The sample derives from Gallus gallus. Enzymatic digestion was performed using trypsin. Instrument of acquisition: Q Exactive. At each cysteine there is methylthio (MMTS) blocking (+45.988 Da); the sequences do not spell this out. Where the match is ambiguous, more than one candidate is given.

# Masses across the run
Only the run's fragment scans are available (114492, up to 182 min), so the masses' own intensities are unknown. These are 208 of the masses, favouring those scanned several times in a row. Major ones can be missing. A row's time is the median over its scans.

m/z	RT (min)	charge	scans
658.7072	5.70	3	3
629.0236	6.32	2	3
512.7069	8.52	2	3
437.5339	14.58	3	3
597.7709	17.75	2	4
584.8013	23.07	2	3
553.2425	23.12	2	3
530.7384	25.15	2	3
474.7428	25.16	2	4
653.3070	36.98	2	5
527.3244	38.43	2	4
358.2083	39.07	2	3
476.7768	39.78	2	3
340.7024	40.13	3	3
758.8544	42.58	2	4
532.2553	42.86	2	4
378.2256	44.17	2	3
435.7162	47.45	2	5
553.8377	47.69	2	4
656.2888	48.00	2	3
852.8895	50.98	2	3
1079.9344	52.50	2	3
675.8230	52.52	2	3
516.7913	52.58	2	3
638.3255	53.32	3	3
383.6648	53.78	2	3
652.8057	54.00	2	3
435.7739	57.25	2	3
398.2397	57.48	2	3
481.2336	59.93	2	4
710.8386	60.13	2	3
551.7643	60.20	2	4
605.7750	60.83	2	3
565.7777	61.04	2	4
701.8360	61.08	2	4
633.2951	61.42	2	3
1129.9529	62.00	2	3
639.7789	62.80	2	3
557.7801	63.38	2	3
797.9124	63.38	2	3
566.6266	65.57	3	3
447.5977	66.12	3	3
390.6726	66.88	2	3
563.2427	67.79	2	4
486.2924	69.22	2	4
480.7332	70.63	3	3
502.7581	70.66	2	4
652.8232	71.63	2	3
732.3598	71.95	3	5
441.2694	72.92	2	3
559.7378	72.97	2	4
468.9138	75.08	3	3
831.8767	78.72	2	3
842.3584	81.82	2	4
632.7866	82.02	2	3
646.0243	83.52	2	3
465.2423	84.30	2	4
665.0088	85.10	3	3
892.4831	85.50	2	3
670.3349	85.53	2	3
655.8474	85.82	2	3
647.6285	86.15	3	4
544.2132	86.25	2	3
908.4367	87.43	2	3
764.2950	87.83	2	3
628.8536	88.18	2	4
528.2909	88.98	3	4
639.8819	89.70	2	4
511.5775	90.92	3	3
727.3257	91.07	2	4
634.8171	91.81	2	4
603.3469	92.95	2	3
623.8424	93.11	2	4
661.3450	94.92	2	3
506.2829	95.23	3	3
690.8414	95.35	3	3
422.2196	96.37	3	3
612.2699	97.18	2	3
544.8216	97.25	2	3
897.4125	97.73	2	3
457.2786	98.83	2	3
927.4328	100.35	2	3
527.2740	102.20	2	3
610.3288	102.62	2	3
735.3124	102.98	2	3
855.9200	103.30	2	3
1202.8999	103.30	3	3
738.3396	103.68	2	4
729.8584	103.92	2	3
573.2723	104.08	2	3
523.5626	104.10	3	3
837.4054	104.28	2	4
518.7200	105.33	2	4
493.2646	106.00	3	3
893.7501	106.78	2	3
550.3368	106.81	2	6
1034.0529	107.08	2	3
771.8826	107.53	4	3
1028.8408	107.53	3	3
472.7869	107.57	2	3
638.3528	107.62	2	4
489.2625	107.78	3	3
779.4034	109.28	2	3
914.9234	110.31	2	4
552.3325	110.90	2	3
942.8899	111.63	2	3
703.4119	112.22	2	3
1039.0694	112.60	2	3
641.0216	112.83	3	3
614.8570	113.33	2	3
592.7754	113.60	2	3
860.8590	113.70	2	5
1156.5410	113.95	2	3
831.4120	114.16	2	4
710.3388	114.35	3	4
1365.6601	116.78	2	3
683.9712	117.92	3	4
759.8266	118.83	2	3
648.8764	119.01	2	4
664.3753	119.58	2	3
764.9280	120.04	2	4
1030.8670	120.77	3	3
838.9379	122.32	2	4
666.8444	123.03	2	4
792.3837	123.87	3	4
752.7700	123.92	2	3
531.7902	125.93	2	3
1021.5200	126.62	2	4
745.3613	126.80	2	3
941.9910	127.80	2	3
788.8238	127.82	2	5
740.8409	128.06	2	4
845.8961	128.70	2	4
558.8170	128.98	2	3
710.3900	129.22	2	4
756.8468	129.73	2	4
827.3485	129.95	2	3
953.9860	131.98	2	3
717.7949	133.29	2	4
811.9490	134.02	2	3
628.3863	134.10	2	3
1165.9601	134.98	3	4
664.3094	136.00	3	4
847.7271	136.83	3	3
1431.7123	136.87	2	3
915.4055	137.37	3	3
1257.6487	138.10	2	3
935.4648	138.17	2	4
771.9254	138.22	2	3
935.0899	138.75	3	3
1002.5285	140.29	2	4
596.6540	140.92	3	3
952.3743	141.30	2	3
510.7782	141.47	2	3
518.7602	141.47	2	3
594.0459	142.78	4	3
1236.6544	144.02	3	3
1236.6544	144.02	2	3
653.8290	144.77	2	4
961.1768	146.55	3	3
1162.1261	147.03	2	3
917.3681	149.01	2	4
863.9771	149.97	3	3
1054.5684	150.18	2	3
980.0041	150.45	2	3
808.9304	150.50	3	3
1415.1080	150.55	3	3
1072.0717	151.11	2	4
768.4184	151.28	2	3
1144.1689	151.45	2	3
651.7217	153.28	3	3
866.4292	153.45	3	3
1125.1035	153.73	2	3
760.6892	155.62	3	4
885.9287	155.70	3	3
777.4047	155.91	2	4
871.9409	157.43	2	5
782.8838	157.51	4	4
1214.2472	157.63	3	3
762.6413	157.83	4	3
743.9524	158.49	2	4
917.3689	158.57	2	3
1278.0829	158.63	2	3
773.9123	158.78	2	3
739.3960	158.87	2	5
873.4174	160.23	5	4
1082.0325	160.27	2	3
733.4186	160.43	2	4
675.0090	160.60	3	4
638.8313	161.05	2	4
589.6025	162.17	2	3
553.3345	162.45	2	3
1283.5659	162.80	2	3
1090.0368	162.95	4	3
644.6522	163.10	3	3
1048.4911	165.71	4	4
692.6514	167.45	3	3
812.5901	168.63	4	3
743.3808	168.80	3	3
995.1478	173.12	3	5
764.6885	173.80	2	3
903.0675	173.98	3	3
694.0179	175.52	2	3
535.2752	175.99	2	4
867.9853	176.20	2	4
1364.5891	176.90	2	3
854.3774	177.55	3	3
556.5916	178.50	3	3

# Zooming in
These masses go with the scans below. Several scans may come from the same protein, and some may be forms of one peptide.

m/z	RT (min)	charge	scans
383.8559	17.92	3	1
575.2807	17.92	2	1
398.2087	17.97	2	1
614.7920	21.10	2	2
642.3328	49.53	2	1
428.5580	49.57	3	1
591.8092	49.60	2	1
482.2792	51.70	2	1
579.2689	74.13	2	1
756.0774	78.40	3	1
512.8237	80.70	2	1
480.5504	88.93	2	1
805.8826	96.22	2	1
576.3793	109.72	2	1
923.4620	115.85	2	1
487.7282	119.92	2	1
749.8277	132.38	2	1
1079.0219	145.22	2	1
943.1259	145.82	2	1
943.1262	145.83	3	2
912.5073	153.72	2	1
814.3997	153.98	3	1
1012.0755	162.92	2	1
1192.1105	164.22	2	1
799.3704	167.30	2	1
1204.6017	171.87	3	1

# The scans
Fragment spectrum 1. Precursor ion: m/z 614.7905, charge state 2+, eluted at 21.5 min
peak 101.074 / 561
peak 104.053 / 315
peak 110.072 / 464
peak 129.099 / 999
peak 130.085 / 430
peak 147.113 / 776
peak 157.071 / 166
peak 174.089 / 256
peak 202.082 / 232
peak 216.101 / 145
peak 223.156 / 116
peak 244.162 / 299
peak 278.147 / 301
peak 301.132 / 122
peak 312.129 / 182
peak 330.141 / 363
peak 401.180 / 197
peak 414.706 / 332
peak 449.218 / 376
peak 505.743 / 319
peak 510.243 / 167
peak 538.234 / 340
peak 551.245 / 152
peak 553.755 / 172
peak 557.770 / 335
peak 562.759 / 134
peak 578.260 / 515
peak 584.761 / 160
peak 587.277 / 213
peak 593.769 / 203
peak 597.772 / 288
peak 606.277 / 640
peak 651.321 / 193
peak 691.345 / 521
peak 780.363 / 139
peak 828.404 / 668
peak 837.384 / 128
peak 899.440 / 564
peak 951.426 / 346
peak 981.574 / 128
Peaks accounted for:
147.113	y(1)
449.218	y(4)
578.260	y(5)
691.345	y(6)
828.404	y(7)
414.706	y(7)++
899.440	y(8)
557.770	y(10)++
202.082	b(2)
330.141	b(3)
401.180	b(4)
538.234	b(5)
651.321	b(6)
780.363	b(7)
837.384	b(8)
951.426	b(9)
130.085	y(1)-NH3
505.743	y(9)-NH3++
312.129	b(3)-H2O
174.089	a(2)
510.243	a(5)
606.277	precursor-NH3++
104.053	imm M
110.072	imm H
Proposed peptides: {"NSQAHIEGNMK": 0.99}

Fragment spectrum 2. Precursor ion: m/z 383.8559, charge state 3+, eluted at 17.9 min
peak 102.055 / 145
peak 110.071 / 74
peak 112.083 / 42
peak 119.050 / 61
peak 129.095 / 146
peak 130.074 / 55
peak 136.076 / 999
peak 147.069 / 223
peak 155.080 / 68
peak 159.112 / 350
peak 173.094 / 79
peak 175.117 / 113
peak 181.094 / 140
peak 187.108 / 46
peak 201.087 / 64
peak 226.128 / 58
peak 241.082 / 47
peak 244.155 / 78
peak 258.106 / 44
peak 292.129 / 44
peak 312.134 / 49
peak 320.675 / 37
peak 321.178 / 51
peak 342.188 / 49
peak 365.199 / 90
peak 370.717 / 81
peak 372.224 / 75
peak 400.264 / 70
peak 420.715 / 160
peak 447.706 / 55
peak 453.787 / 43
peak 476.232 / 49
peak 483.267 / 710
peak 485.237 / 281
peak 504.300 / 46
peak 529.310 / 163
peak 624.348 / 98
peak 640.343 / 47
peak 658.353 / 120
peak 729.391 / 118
Peaks accounted for:
400.264	y(3)
529.310	y(4)
658.353	y(5)
729.391	y(6)
365.199	y(6)++
292.129	b(2)
640.343	y(5)-H2O
320.675	y(5)-H2O++
420.715	y(7)-H2O++
485.237	y(8)-NH3++
173.094	internal EA-CO
201.087	internal EA
102.055	imm E
136.076	imm Y
Proposed peptides: {"YQEAEERPK": 0.99}

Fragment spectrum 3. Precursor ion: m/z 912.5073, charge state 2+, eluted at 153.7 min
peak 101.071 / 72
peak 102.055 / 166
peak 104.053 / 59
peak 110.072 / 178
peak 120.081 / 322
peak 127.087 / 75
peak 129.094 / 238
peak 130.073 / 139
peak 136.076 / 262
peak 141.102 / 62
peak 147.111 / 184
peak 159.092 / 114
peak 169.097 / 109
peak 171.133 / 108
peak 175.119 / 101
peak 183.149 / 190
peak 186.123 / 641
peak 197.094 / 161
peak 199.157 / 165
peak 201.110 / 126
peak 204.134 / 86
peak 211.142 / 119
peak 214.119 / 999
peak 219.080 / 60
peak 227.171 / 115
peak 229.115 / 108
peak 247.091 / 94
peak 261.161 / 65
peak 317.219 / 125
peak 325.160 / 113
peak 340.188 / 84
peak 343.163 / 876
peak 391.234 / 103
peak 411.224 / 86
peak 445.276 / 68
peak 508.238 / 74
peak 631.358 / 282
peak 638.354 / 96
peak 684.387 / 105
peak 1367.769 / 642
Peaks accounted for:
147.111	y(1)
204.134	y(2)
317.219	y(3)
445.276	y(4)
631.358	y(5)
1367.769	y(12)
684.387	y(12)++
214.119	b(2)
343.163	b(3)
197.094	b(2)-NH3
186.123	a(2)
340.188	internal ELP
411.224	internal PIEA
638.354	internal PIEANL
101.071	imm Q
102.055	imm E
159.092	imm W
Proposed peptides: {"NVELPIEANLVWQLGK at M+1": 0.99}

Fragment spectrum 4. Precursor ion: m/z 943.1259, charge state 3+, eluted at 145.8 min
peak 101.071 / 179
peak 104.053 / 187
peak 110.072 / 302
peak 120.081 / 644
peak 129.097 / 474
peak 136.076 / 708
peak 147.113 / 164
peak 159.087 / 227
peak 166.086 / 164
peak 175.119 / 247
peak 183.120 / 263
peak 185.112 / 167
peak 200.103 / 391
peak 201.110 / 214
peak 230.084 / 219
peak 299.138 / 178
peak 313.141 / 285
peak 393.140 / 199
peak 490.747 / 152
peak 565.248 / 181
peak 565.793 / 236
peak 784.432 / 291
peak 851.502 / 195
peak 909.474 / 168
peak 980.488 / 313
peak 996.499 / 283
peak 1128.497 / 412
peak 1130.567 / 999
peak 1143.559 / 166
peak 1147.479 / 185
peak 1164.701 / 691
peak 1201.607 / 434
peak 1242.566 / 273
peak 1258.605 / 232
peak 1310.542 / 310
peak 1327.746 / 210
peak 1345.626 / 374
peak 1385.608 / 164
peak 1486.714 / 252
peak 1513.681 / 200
Peaks accounted for:
147.113	y(1)
1130.567	y(10)
565.793	y(10)++
1201.607	y(11)
980.488	b(9)
490.747	b(9)++
565.248	b(10)++
1242.566	b(11)
1513.681	b(14)
104.053	imm M
110.072	imm H
Proposed peptides: {"LALVHDMAECIVGDIAPADNISKEEK": 0.90}

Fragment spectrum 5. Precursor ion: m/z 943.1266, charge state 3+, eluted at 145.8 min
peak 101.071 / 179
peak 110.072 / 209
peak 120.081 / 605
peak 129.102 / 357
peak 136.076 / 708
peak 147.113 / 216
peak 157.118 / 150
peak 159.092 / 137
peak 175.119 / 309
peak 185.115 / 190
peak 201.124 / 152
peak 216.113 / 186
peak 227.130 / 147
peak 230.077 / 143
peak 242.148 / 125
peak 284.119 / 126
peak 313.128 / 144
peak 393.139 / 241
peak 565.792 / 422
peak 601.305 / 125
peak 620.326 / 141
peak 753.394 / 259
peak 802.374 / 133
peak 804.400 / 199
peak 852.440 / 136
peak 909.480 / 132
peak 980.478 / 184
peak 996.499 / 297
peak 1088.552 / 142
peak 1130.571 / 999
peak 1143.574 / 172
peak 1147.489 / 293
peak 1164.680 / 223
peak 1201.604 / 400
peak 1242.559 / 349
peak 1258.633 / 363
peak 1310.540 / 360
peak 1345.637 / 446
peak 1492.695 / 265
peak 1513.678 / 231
The same precursor as scan 4 and at about the same time. The peaks in common include that scan's b(9), b(11), b(14), y(1), y(10), y(10)++ and y(11).
Peaks accounted for:
147.113	y(1)
620.326	y(5)
1130.571	y(10)
565.792	y(10)++
1201.604	y(11)
601.305	y(11)++
980.478	b(9)
1242.559	b(11)
1513.678	b(14)
129.102	y(1)-H2O
110.072	imm H
Proposed peptides: {"LALVHDMAECIVGDIAPADNISKEEK": 0.90}

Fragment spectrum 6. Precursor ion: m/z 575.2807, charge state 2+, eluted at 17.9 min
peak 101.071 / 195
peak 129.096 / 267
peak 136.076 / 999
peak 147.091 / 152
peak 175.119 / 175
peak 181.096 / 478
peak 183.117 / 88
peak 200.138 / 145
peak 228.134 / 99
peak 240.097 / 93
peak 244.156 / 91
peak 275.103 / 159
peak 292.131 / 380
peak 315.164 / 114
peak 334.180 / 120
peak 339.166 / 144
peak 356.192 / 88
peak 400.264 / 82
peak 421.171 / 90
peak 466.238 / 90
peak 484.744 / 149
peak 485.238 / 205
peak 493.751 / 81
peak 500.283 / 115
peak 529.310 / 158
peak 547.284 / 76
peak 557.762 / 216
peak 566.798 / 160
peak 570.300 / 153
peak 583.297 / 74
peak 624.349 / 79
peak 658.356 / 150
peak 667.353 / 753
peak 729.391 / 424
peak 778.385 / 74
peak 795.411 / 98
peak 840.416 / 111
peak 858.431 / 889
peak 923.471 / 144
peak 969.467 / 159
The same neutral mass as scan 2, at another charge and at about the same time. Recurring here: that scan's b(2), y(3), y(4), y(5) and y(6).
Peaks accounted for:
400.264	y(3)
529.310	y(4)
658.356	y(5)
729.391	y(6)
858.431	y(7)
493.751	y(8)++
292.131	b(2)
421.171	b(3)
356.192	y(6)-H2O++
840.416	y(7)-H2O
969.467	y(8)-NH3
484.744	y(8)-H2O++
485.238	y(8)-NH3++
275.103	b(2)-NH3
101.071	imm Q
136.076	imm Y
Proposed peptides: {"YQEAEERPK": 0.99}

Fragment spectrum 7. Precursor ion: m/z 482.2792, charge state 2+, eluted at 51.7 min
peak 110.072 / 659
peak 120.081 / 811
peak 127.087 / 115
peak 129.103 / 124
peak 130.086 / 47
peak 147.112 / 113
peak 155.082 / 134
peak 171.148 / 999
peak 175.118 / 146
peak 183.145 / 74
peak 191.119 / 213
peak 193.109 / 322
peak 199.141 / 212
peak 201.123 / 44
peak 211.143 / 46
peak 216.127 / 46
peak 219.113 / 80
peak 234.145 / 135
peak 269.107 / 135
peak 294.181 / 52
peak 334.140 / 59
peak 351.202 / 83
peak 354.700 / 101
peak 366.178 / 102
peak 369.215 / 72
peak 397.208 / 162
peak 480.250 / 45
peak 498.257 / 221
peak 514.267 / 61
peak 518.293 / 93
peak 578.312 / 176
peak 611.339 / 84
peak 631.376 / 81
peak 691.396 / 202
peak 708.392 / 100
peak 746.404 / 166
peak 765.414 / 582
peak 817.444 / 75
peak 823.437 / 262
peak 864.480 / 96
Peaks accounted for:
147.112	y(1)
234.145	y(2)
397.208	y(3)
498.257	y(4)
611.339	y(5)
708.392	y(6)
354.700	y(6)++
765.414	y(7)
864.480	y(8)
199.141	b(2)
817.444	b(8)
129.103	y(1)-H2O
130.086	y(1)-NH3
480.250	y(4)-H2O
171.148	a(2)
127.087	internal GP-CO
155.082	internal GP
211.143	internal PL
369.215	internal GPLT
Proposed peptides: {"VVGPLTYSK": 0.99}
Looks chimeric with: FADIGNTVK, charge 2, m/z 482.76; its peaks: b(2) 219.113, b(3) 334.140, y(5) 518.293, y(6) 631.376, y(7) 746.404

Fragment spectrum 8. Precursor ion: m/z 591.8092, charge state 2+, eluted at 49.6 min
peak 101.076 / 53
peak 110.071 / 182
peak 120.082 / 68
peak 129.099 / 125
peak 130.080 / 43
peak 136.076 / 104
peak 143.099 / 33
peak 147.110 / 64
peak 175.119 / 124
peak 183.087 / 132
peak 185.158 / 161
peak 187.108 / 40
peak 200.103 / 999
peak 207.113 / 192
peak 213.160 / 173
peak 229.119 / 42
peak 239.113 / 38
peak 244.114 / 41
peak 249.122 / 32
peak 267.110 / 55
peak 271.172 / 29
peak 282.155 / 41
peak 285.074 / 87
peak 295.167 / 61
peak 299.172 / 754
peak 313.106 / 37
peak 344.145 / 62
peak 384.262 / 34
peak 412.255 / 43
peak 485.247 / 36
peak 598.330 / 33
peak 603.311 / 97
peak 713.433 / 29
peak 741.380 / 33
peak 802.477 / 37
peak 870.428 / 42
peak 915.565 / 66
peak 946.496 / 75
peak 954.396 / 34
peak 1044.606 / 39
Peaks accounted for:
147.110	y(1)
485.247	y(4)
598.330	y(5)
229.119	b(2)
344.145	b(3)
110.071	imm H
Proposed peptides: {"LDDLQLSHNK": 0.75}

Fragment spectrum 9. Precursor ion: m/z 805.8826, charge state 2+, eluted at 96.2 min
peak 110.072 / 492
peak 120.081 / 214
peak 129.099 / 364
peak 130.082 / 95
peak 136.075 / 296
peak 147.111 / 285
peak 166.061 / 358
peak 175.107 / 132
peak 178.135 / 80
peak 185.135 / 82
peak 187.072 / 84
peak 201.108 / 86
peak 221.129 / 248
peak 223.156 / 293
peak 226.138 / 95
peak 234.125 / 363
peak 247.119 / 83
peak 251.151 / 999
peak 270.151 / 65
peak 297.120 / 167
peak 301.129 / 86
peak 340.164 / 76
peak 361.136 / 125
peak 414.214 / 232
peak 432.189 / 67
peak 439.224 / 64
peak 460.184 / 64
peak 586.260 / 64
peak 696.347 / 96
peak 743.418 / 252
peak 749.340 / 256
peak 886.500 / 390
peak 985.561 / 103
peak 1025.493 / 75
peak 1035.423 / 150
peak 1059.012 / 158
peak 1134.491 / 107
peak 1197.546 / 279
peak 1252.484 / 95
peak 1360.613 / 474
Peaks accounted for:
147.111	y(1)
696.347	y(6)
1025.493	y(9)
1197.546	y(11)
1360.613	y(12)
749.340	y(13)++
251.151	b(2)
414.214	b(3)
586.260	b(5)
1252.484	b(11)
223.156	a(2)
301.129	internal HY
110.072	imm H
136.075	imm Y
Proposed peptides: {"LHYGDLTDSTCLVK": 0.99}

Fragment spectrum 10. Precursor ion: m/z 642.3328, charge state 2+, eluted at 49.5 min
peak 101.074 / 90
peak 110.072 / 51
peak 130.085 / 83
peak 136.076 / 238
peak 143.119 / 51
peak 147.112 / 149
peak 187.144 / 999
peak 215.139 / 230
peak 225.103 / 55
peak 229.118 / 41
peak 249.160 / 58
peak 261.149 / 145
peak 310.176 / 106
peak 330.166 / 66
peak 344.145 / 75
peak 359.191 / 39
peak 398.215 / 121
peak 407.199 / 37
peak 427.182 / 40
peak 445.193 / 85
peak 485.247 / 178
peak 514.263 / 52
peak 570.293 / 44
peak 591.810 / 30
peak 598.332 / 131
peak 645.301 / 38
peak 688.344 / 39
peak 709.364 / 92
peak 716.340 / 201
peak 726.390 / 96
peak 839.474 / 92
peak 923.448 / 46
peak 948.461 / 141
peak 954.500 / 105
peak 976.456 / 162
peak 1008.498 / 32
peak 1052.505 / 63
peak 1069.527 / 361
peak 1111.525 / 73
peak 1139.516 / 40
Peaks accounted for:
147.112	y(1)
398.215	y(3)
485.247	y(4)
598.332	y(5)
726.390	y(6)
839.474	y(7)
954.500	y(8)
1069.527	y(9)
591.810	y(10)++
215.139	b(2)
330.166	b(3)
445.193	b(4)
130.085	y(1)-NH3
709.364	y(6)-NH3
1052.505	y(9)-NH3
427.182	b(4)-H2O
187.144	a(2)
229.118	internal LD
344.145	internal LDD
110.072	imm H
Proposed peptides: {"TLDDLQLSHNK": 0.99}
Looks chimeric with: LREDMAPYYK, charge 2, m/z 643.32; its peaks: y(2) 310.176, b(4) 514.263, y(4) 570.293, b(5) 645.301, b(6) 716.340, b(8) 976.456, b(9) 1139.516

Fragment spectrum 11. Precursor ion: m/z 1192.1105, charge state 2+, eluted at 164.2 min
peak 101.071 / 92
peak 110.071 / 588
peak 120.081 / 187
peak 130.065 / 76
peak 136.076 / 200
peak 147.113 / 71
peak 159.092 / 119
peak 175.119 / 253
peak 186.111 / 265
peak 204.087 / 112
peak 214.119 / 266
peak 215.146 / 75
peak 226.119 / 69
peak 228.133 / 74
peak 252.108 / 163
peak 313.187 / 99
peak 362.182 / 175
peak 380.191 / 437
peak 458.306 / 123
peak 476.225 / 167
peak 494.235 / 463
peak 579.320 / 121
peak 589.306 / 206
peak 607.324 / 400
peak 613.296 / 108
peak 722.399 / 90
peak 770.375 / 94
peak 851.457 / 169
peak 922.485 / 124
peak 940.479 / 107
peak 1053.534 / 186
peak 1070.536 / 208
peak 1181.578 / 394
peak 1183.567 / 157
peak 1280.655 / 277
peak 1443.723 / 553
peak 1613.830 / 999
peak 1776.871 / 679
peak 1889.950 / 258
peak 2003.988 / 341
Peaks accounted for: no ion series assigned
Proposed peptides: no peptide assigned

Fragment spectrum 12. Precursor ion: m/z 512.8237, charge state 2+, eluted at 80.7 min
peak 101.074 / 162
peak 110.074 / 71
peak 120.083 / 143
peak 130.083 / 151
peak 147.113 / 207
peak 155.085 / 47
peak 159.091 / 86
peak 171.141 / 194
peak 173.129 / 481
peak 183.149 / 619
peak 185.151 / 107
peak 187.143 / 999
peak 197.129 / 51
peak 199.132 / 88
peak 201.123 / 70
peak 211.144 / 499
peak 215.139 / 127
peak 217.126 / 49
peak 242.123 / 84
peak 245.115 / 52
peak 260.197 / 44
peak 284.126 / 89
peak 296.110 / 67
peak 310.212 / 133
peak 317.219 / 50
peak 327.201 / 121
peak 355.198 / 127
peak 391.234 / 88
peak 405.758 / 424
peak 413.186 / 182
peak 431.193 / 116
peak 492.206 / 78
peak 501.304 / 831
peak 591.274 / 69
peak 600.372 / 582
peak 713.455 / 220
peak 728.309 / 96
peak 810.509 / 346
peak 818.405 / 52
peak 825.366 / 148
Peaks accounted for:
147.113	y(1)
260.197	y(2)
317.219	y(3)
501.304	y(5)
600.372	y(6)
713.455	y(7)
810.509	y(8)
405.758	y(8)++
215.139	b(2)
197.129	b(2)-H2O
187.143	a(2)
183.149	internal IP-CO
211.144	internal IP
310.212	internal PIV
355.198	internal PSGI
Proposed peptides: {"TIPIVPSGIK": 0.99}

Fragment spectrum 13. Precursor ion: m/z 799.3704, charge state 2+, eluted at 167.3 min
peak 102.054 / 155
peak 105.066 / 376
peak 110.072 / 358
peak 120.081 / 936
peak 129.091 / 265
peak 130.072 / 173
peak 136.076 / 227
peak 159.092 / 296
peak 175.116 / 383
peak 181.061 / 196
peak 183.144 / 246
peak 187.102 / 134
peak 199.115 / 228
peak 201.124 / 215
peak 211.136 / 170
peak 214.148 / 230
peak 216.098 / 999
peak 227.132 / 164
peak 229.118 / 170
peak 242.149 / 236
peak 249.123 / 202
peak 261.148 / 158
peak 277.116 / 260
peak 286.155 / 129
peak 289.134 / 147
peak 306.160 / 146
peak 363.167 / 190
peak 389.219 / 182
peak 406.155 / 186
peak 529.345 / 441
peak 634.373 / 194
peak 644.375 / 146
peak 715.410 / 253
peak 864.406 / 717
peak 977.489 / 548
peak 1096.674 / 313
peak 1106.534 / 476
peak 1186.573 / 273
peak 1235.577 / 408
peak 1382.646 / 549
Peaks accounted for:
529.345	y(4)
644.375	y(5)
715.410	y(6)
864.406	y(7)
977.489	y(8)
1106.534	y(9)
1235.577	y(10)
1382.646	y(11)
216.098	b(2)
363.167	b(3)
286.155	y(2)-NH3
201.124	internal DL-CO
229.118	internal DL
242.149	internal LQ
249.123	internal FE-CO
277.116	internal FE
102.054	imm E
120.081	imm F
Proposed peptides: {"SQFEELCADLLQR": 0.99}

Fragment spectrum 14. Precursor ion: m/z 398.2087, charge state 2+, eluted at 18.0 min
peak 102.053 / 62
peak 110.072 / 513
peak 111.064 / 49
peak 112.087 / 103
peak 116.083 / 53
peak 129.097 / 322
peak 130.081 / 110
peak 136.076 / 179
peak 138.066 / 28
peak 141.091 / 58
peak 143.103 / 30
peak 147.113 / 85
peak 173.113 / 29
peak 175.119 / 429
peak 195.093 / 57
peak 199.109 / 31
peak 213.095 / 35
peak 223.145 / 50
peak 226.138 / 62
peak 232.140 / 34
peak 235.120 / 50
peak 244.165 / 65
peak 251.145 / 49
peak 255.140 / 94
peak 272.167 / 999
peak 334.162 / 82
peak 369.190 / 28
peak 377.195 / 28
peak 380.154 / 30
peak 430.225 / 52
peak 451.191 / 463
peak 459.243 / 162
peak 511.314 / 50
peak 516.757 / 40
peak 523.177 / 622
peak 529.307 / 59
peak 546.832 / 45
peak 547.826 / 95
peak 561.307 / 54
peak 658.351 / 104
Peaks accounted for:
175.119	y(1)
658.351	y(6)
251.145	b(2)
110.072	imm H
112.087	imm R-NH3
Proposed peptides: {"HLSPADR": 0.30}

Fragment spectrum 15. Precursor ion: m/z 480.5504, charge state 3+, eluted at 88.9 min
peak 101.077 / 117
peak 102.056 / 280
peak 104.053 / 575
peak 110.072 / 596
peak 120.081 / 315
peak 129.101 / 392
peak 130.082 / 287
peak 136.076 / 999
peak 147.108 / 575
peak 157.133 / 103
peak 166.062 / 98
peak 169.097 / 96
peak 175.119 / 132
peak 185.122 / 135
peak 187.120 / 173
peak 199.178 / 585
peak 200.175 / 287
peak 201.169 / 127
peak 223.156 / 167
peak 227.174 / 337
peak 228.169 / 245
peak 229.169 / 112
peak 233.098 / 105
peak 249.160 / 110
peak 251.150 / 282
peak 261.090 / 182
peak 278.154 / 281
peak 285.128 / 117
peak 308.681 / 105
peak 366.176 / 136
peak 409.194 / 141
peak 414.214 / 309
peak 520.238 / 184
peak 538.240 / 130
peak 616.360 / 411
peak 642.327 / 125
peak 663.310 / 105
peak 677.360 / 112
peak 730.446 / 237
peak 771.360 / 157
Peaks accounted for:
278.154	y(2)
409.194	y(3)
538.240	y(4)
414.214	b(3)
642.327	b(5)
771.360	b(6)
129.101	y(1)-H2O
249.160	a(2)
366.176	internal HID
102.056	imm E
104.053	imm M
110.072	imm H
136.076	imm Y
Proposed peptides: {"YIHIDEMEMMK": 0.99}

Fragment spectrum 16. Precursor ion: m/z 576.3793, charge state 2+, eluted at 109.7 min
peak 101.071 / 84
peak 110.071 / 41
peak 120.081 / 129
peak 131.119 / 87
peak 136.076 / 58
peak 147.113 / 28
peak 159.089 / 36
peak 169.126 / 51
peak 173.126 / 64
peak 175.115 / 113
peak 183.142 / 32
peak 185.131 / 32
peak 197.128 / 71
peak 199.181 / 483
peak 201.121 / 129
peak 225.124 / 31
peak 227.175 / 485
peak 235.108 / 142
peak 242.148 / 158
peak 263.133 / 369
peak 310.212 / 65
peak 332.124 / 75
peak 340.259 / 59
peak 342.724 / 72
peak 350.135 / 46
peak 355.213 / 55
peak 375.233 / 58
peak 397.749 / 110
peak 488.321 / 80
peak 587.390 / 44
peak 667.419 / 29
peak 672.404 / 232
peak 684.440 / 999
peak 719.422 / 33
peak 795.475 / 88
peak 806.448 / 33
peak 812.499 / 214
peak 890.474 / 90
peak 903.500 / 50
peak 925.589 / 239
Peaks accounted for:
375.233	y(3)
488.321	y(4)
587.390	y(5)
684.440	y(6)
342.724	y(6)++
812.499	y(7)
925.589	y(8)
227.175	b(2)
340.259	b(3)
667.419	y(6)-NH3
795.475	y(7)-NH3
397.749	y(7)-H2O++
199.181	a(2)
197.128	internal PV
242.148	internal LQ
310.212	internal PVI
101.071	imm Q
Proposed peptides: {"LLLQPVIISR": 0.99}

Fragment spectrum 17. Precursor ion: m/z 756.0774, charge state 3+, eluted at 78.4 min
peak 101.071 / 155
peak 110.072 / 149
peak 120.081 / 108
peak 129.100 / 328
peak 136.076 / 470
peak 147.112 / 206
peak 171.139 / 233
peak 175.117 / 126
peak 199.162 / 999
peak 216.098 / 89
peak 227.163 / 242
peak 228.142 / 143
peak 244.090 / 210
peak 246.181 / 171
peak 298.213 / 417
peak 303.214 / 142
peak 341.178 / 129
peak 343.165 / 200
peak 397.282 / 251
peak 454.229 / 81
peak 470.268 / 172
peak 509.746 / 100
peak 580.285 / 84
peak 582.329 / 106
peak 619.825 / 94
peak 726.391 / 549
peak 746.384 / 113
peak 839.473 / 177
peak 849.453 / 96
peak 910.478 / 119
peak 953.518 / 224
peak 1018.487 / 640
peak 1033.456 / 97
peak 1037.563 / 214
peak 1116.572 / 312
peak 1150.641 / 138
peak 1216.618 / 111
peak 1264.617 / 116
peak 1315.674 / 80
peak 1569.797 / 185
Peaks accounted for:
147.112	y(1)
246.181	y(2)
726.391	y(7)
839.473	y(8)
953.518	y(9)
1116.572	y(10)
1569.797	y(14)
849.453	y(15)++
470.268	b(4)
1037.563	b(9)
1150.641	b(10)
454.229	internal PNEI
101.071	imm Q
110.072	imm H
136.076	imm Y
Proposed peptides: {"IINEVKPNEIYNLGAQSHVK": 0.99}

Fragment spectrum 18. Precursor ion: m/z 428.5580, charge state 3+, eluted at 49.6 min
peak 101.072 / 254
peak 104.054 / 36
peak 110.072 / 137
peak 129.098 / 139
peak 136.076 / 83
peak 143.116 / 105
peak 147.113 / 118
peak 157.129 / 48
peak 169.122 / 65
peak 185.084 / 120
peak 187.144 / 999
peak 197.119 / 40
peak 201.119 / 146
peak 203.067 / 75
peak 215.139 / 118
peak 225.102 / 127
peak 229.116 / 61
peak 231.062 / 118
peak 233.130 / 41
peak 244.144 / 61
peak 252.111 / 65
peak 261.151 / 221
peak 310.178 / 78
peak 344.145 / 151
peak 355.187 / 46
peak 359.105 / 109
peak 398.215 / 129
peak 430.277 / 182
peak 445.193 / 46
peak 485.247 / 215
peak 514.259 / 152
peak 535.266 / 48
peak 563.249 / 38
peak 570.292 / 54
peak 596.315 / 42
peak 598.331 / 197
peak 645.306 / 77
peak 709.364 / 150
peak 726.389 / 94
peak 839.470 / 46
Same neutral mass as scan 10, in a different charge state and at about the same time. Shared peaks include that scan's b(2), b(4), y(1), y(3), y(4), y(5), y(6) and y(7).
Peaks accounted for:
147.113	y(1)
398.215	y(3)
485.247	y(4)
598.331	y(5)
726.389	y(6)
839.470	y(7)
535.266	y(9)++
215.139	b(2)
445.193	b(4)
709.364	y(6)-NH3
355.187	y(6)-NH3++
187.144	a(2)
203.067	internal DD-CO
231.062	internal DD
252.111	internal HN
344.145	internal LDD
101.072	imm Q
110.072	imm H
Proposed peptides: {"TLDDLQLSHNK": 0.99}

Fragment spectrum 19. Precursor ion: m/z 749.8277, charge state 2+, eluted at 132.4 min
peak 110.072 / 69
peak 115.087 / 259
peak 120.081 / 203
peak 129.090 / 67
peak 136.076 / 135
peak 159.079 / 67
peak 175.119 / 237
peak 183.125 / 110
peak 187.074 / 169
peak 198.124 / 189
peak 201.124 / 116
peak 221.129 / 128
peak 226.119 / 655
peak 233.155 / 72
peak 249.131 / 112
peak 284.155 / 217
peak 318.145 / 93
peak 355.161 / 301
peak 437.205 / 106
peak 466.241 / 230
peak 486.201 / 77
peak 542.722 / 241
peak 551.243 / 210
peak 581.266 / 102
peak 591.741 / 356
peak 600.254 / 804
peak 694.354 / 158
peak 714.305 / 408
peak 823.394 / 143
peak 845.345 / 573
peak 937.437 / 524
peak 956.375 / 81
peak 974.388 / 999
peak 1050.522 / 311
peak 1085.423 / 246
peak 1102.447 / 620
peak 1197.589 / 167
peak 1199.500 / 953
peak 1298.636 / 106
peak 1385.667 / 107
Peaks accounted for:
175.119	y(1)
437.205	y(3)
551.243	y(4)
714.305	y(5)
845.345	y(6)
974.388	y(7)
1102.447	y(8)
1199.500	y(9)
600.254	y(9)++
187.074	b(2)
956.375	y(7)-H2O
1085.423	y(8)-NH3
542.722	y(8)-H2O++
591.741	y(9)-NH3++
159.079	a(2)
198.124	internal PQ-CO
226.119	internal PQ
355.161	internal PQE
486.201	internal PQEM
136.076	imm Y
Proposed peptides: {"ADLPQEMYNCLR": 0.99}

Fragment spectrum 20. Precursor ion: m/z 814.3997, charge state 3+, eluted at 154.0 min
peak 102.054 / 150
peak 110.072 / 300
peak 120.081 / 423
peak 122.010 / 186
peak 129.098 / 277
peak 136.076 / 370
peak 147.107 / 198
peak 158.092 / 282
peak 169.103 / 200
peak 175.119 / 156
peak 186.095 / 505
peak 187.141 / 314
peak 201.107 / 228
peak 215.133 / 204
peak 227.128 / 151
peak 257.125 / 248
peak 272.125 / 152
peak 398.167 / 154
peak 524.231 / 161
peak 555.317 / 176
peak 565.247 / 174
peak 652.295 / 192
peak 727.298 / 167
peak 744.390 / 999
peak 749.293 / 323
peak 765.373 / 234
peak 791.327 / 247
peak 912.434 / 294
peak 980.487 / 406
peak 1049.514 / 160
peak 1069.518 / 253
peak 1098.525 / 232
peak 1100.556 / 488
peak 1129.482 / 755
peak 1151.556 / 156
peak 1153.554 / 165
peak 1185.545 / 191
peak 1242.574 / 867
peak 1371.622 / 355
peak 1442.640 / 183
Compared with scan 4, the neutral mass is about 386.18 Da lighter. Recurring here: that scan's b(9), b(10)++ and b(11). Moved by the same mass: that scan's y(10) to 744.390 (y(7) here).
Peaks accounted for:
744.390	y(7)
1100.556	y(11)
980.487	b(9)
1129.482	b(10)
565.247	b(10)++
1242.574	b(11)
272.125	internal VGD
398.167	internal PADN
102.054	imm E
110.072	imm H
Proposed peptides: {"LALVHDMAECIVGDIAPADNISK": 0.60}

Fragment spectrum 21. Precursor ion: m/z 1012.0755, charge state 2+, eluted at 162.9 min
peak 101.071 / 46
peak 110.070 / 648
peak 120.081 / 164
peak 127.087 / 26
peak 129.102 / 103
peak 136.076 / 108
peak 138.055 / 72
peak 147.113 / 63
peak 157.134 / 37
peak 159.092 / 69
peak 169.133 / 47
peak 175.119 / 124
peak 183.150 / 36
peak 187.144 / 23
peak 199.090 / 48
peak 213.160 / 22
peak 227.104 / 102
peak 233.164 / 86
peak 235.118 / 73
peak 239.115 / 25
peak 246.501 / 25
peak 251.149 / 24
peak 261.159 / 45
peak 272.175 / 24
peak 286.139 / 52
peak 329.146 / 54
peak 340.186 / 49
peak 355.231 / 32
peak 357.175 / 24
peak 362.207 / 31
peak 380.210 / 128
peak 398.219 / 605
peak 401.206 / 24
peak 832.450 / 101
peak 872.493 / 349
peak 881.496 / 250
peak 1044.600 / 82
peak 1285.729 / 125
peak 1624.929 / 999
Peaks accounted for:
175.119	y(1)
832.450	y(7)
1044.600	y(9)
1285.729	y(11)
1624.929	y(14)
881.496	y(15)++
261.159	b(2)
398.219	b(3)
872.493	y(15)-H2O++
380.210	b(3)-H2O
233.164	a(2)
213.160	internal LV
227.104	internal PE
235.118	internal HP
251.149	internal IH
340.186	internal PEI
355.231	internal ILQ
101.071	imm Q
110.070	imm H
120.081	imm F
Proposed peptides: {"FIHPEILQLVSLINTER at M+1": 0.90}

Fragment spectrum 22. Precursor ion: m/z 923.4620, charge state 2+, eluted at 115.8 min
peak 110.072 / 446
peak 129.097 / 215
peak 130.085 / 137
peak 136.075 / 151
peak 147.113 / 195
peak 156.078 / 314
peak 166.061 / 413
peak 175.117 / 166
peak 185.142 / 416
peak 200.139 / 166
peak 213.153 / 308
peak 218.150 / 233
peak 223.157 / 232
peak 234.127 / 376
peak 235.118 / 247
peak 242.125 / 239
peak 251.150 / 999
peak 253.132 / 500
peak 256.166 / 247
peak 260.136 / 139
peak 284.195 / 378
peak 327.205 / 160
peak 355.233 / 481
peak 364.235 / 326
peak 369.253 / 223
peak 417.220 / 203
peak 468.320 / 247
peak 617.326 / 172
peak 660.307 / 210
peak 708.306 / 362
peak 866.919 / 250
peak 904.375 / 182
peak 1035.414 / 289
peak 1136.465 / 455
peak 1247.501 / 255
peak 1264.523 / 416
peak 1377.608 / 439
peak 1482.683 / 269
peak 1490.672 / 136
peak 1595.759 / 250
Peaks accounted for:
147.113	y(1)
218.150	y(2)
617.326	y(6)
1482.683	y(14)
866.919	y(16)++
251.150	b(2)
364.235	b(3)
130.085	y(1)-NH3
200.139	y(2)-H2O
223.157	a(2)
110.072	imm H
Proposed peptides: {"IHLGQMDSFSLGNLDAK": 0.90}
Looks chimeric with: VIAALLQTMEDQDNQR, charge 2, m/z 922.96; its peaks: y(1) 175.117, b(3) 284.195, b(4) 355.233, y(3) 417.220, b(5) 468.320, y(5) 660.307, y(7) 904.375, y(8) 1035.414, y(9) 1136.465, y(10) 1264.523, y(11) 1377.608

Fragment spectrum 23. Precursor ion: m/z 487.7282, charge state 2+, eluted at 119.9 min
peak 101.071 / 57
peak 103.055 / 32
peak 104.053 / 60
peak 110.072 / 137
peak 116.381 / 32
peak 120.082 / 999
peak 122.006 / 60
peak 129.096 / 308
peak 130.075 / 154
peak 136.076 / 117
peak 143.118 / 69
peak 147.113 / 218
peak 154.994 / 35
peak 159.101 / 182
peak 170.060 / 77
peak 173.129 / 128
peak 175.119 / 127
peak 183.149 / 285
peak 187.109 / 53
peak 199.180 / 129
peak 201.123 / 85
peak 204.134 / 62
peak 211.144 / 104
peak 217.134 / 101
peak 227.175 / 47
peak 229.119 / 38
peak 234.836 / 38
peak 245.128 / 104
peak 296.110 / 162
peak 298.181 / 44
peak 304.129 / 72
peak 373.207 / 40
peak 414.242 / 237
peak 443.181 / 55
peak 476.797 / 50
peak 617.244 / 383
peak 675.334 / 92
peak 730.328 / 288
Peaks accounted for:
147.113	y(1)
296.110	y(2)
443.181	y(3)
617.244	y(5)
730.328	y(6)
245.128	b(2)
217.134	a(2)
173.129	internal LS-CO
183.149	internal PL-CO
201.123	internal LS
211.144	internal PL
120.082	imm F
Proposed peptides: {"FPLSSFCK": 0.99}

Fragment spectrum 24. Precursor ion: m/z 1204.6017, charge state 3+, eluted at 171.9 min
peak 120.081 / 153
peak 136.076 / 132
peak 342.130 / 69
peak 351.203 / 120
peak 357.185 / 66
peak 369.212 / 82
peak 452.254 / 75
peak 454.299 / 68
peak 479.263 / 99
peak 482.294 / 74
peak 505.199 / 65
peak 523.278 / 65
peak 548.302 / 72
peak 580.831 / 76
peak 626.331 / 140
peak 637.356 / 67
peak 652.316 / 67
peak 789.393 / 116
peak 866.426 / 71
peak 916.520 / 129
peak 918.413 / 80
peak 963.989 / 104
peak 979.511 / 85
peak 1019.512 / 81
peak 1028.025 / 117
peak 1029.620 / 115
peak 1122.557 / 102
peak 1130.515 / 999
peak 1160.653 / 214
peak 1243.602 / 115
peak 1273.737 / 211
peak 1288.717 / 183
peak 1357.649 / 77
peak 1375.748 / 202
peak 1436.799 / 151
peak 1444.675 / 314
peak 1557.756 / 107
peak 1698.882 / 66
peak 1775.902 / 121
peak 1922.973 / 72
Peaks accounted for:
351.203	y(3)
479.263	y(4)
626.331	y(5)
789.393	y(6)
1130.515	y(9)
1243.602	y(10)
1357.649	y(11)
1444.675	y(12)
1557.756	y(13)
369.212	b(4)
482.294	b(5)
916.520	b(9)
1029.620	b(10)
1160.653	b(11)
580.831	b(11)++
1273.737	b(12)
1436.799	b(13)
1698.882	b(15)
963.989	b(17)++
1028.025	b(18)++
1019.512	b(18)-NH3++
342.130	internal PDE
120.081	imm F
136.076	imm Y
Proposed peptides: {"LPTGLPHSLLMLYFDNNQISNIPDEYFQGFK": 0.99}

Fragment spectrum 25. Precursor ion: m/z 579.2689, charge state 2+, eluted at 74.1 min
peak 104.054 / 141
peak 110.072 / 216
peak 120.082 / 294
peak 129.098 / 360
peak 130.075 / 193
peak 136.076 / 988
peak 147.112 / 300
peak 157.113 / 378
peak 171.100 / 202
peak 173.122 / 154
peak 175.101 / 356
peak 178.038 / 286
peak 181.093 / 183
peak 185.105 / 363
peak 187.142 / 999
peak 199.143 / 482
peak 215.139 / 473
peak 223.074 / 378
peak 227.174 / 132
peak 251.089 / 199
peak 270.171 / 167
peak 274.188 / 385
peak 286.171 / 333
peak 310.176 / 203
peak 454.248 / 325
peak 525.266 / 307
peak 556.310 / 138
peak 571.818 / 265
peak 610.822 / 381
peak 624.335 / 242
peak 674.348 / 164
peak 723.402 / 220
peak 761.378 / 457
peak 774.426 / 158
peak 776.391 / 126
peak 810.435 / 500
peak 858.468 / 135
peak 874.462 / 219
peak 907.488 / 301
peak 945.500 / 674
Peaks accounted for:
147.112	y(1)
525.266	y(5)
624.335	y(6)
723.402	y(7)
810.435	y(8)
907.488	y(9)
454.248	y(9)++
120.082	imm F
Proposed peptides: {"CTPSVVSFGSK": 0.99}

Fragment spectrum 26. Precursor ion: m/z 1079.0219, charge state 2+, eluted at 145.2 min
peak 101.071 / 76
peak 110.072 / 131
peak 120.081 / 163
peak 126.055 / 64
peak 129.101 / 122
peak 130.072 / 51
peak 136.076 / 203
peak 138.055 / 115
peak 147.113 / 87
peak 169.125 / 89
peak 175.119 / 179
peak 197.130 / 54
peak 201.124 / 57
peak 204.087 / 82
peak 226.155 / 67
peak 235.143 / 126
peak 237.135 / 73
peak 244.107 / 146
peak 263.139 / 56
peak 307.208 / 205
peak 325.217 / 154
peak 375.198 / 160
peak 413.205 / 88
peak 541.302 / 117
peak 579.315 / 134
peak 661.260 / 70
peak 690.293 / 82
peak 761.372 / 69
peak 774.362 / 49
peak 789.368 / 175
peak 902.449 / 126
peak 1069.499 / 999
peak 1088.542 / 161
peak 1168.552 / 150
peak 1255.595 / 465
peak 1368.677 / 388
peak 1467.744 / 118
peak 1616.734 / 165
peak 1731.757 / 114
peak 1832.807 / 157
Peaks accounted for:
175.119	y(1)
375.198	y(3)
1069.499	y(9)
1168.552	y(10)
1255.595	y(11)
1368.677	y(12)
1467.744	y(13)
1616.734	y(14)
1731.757	y(15)
1832.807	y(16)
226.155	b(2)
325.217	b(3)
541.302	b(5)
690.293	b(6)
789.368	b(7)
902.449	b(8)
1088.542	b(10)
307.208	b(3)-H2O
761.372	a(7)
197.130	internal PV
201.124	internal VT
413.205	internal PVTD
120.081	imm F
Proposed peptides: {"KPVTDCVISVPSFFTDAER": 0.99}

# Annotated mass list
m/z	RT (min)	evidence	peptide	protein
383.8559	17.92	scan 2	YQEAEERPK	HSPH1
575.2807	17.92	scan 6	YQEAEERPK	HSPH1
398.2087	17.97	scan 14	HLSPADR (only a guess)	ETV6, if the peptide is right
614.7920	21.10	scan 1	NSQAHIEGNMK	GMDS
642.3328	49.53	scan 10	TLDDLQLSHNK	LUM
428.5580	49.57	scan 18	TLDDLQLSHNK	LUM
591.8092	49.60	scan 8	LDDLQLSHNK (uncertain)	LUM, if the peptide is right
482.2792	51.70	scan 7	VVGPLTYSK	LUM
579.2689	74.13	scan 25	CTPSVVSFGSK	HSPH1
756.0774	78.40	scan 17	IINEVKPNEIYNLGAQSHVK	GMDS
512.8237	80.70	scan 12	TIPIVPSGIK	LUM
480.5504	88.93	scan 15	YIHIDEMEMMK	HSPH1
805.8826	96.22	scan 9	LHYGDLTDSTCLVK	GMDS
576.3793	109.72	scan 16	LLLQPVIISR	ARPC4
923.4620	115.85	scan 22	IHLGQMDSFSLGNLDAK	GMDS
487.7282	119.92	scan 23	FPLSSFCK	LUM
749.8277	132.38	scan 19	ADLPQEMYNCLR	LUM
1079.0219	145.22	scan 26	KPVTDCVISVPSFFTDAER	HSPH1
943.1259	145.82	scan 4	LALVHDMAECIVGDIAPADNISKEEK	HDDC2
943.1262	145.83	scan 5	LALVHDMAECIVGDIAPADNISKEEK	HDDC2
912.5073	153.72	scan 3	NVELPIEANLVWQLGK at M+1	HSPH1
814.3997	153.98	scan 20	LALVHDMAECIVGDIAPADNISK (uncertain)	HDDC2, if the peptide is right
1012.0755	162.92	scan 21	FIHPEILQLVSLINTER at M+1	HDDC2
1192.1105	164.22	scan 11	no label	-
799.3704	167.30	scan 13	SQFEELCADLLQR	HSPH1
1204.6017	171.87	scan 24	LPTGLPHSLLMLYFDNNQISNIPDEYFQGFK	LUM

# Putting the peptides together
- Scans 1, 9, 17 and 22: 4 peptides of GDP-mannose 4,6 dehydratase (GMDS, A0A1D5PD70). These scans cover residues 52-96 and 211-227 of its 353 residues.
- Scans 2, 3, 6, 13, 15, 25 and 26: 6 peptides of Heat shock protein 105 kDa (HSPH1, A0A8V0XZA9). These scans cover residues 34-44, 135-153, 304-316, 589-604, 702-710 and 736-746 of its 852 residues.
- Scans 4, 5 and 21: 2 peptides of 5'-deoxynucleotidase HDDC2 (HDDC2, A0A1L1RPZ3). These scans cover residues 66-91 and 168-184 of its 196 residues. Scan 20 may belong here too.
- Scans 7, 10, 12, 18, 19, 23 and 24: 6 peptides of Lumican (LUM, P51890). These scans cover residues 63-72, 141-151, 204-234, 294-310 and 324-335 of its 343 residues. Scan 8 may belong here too.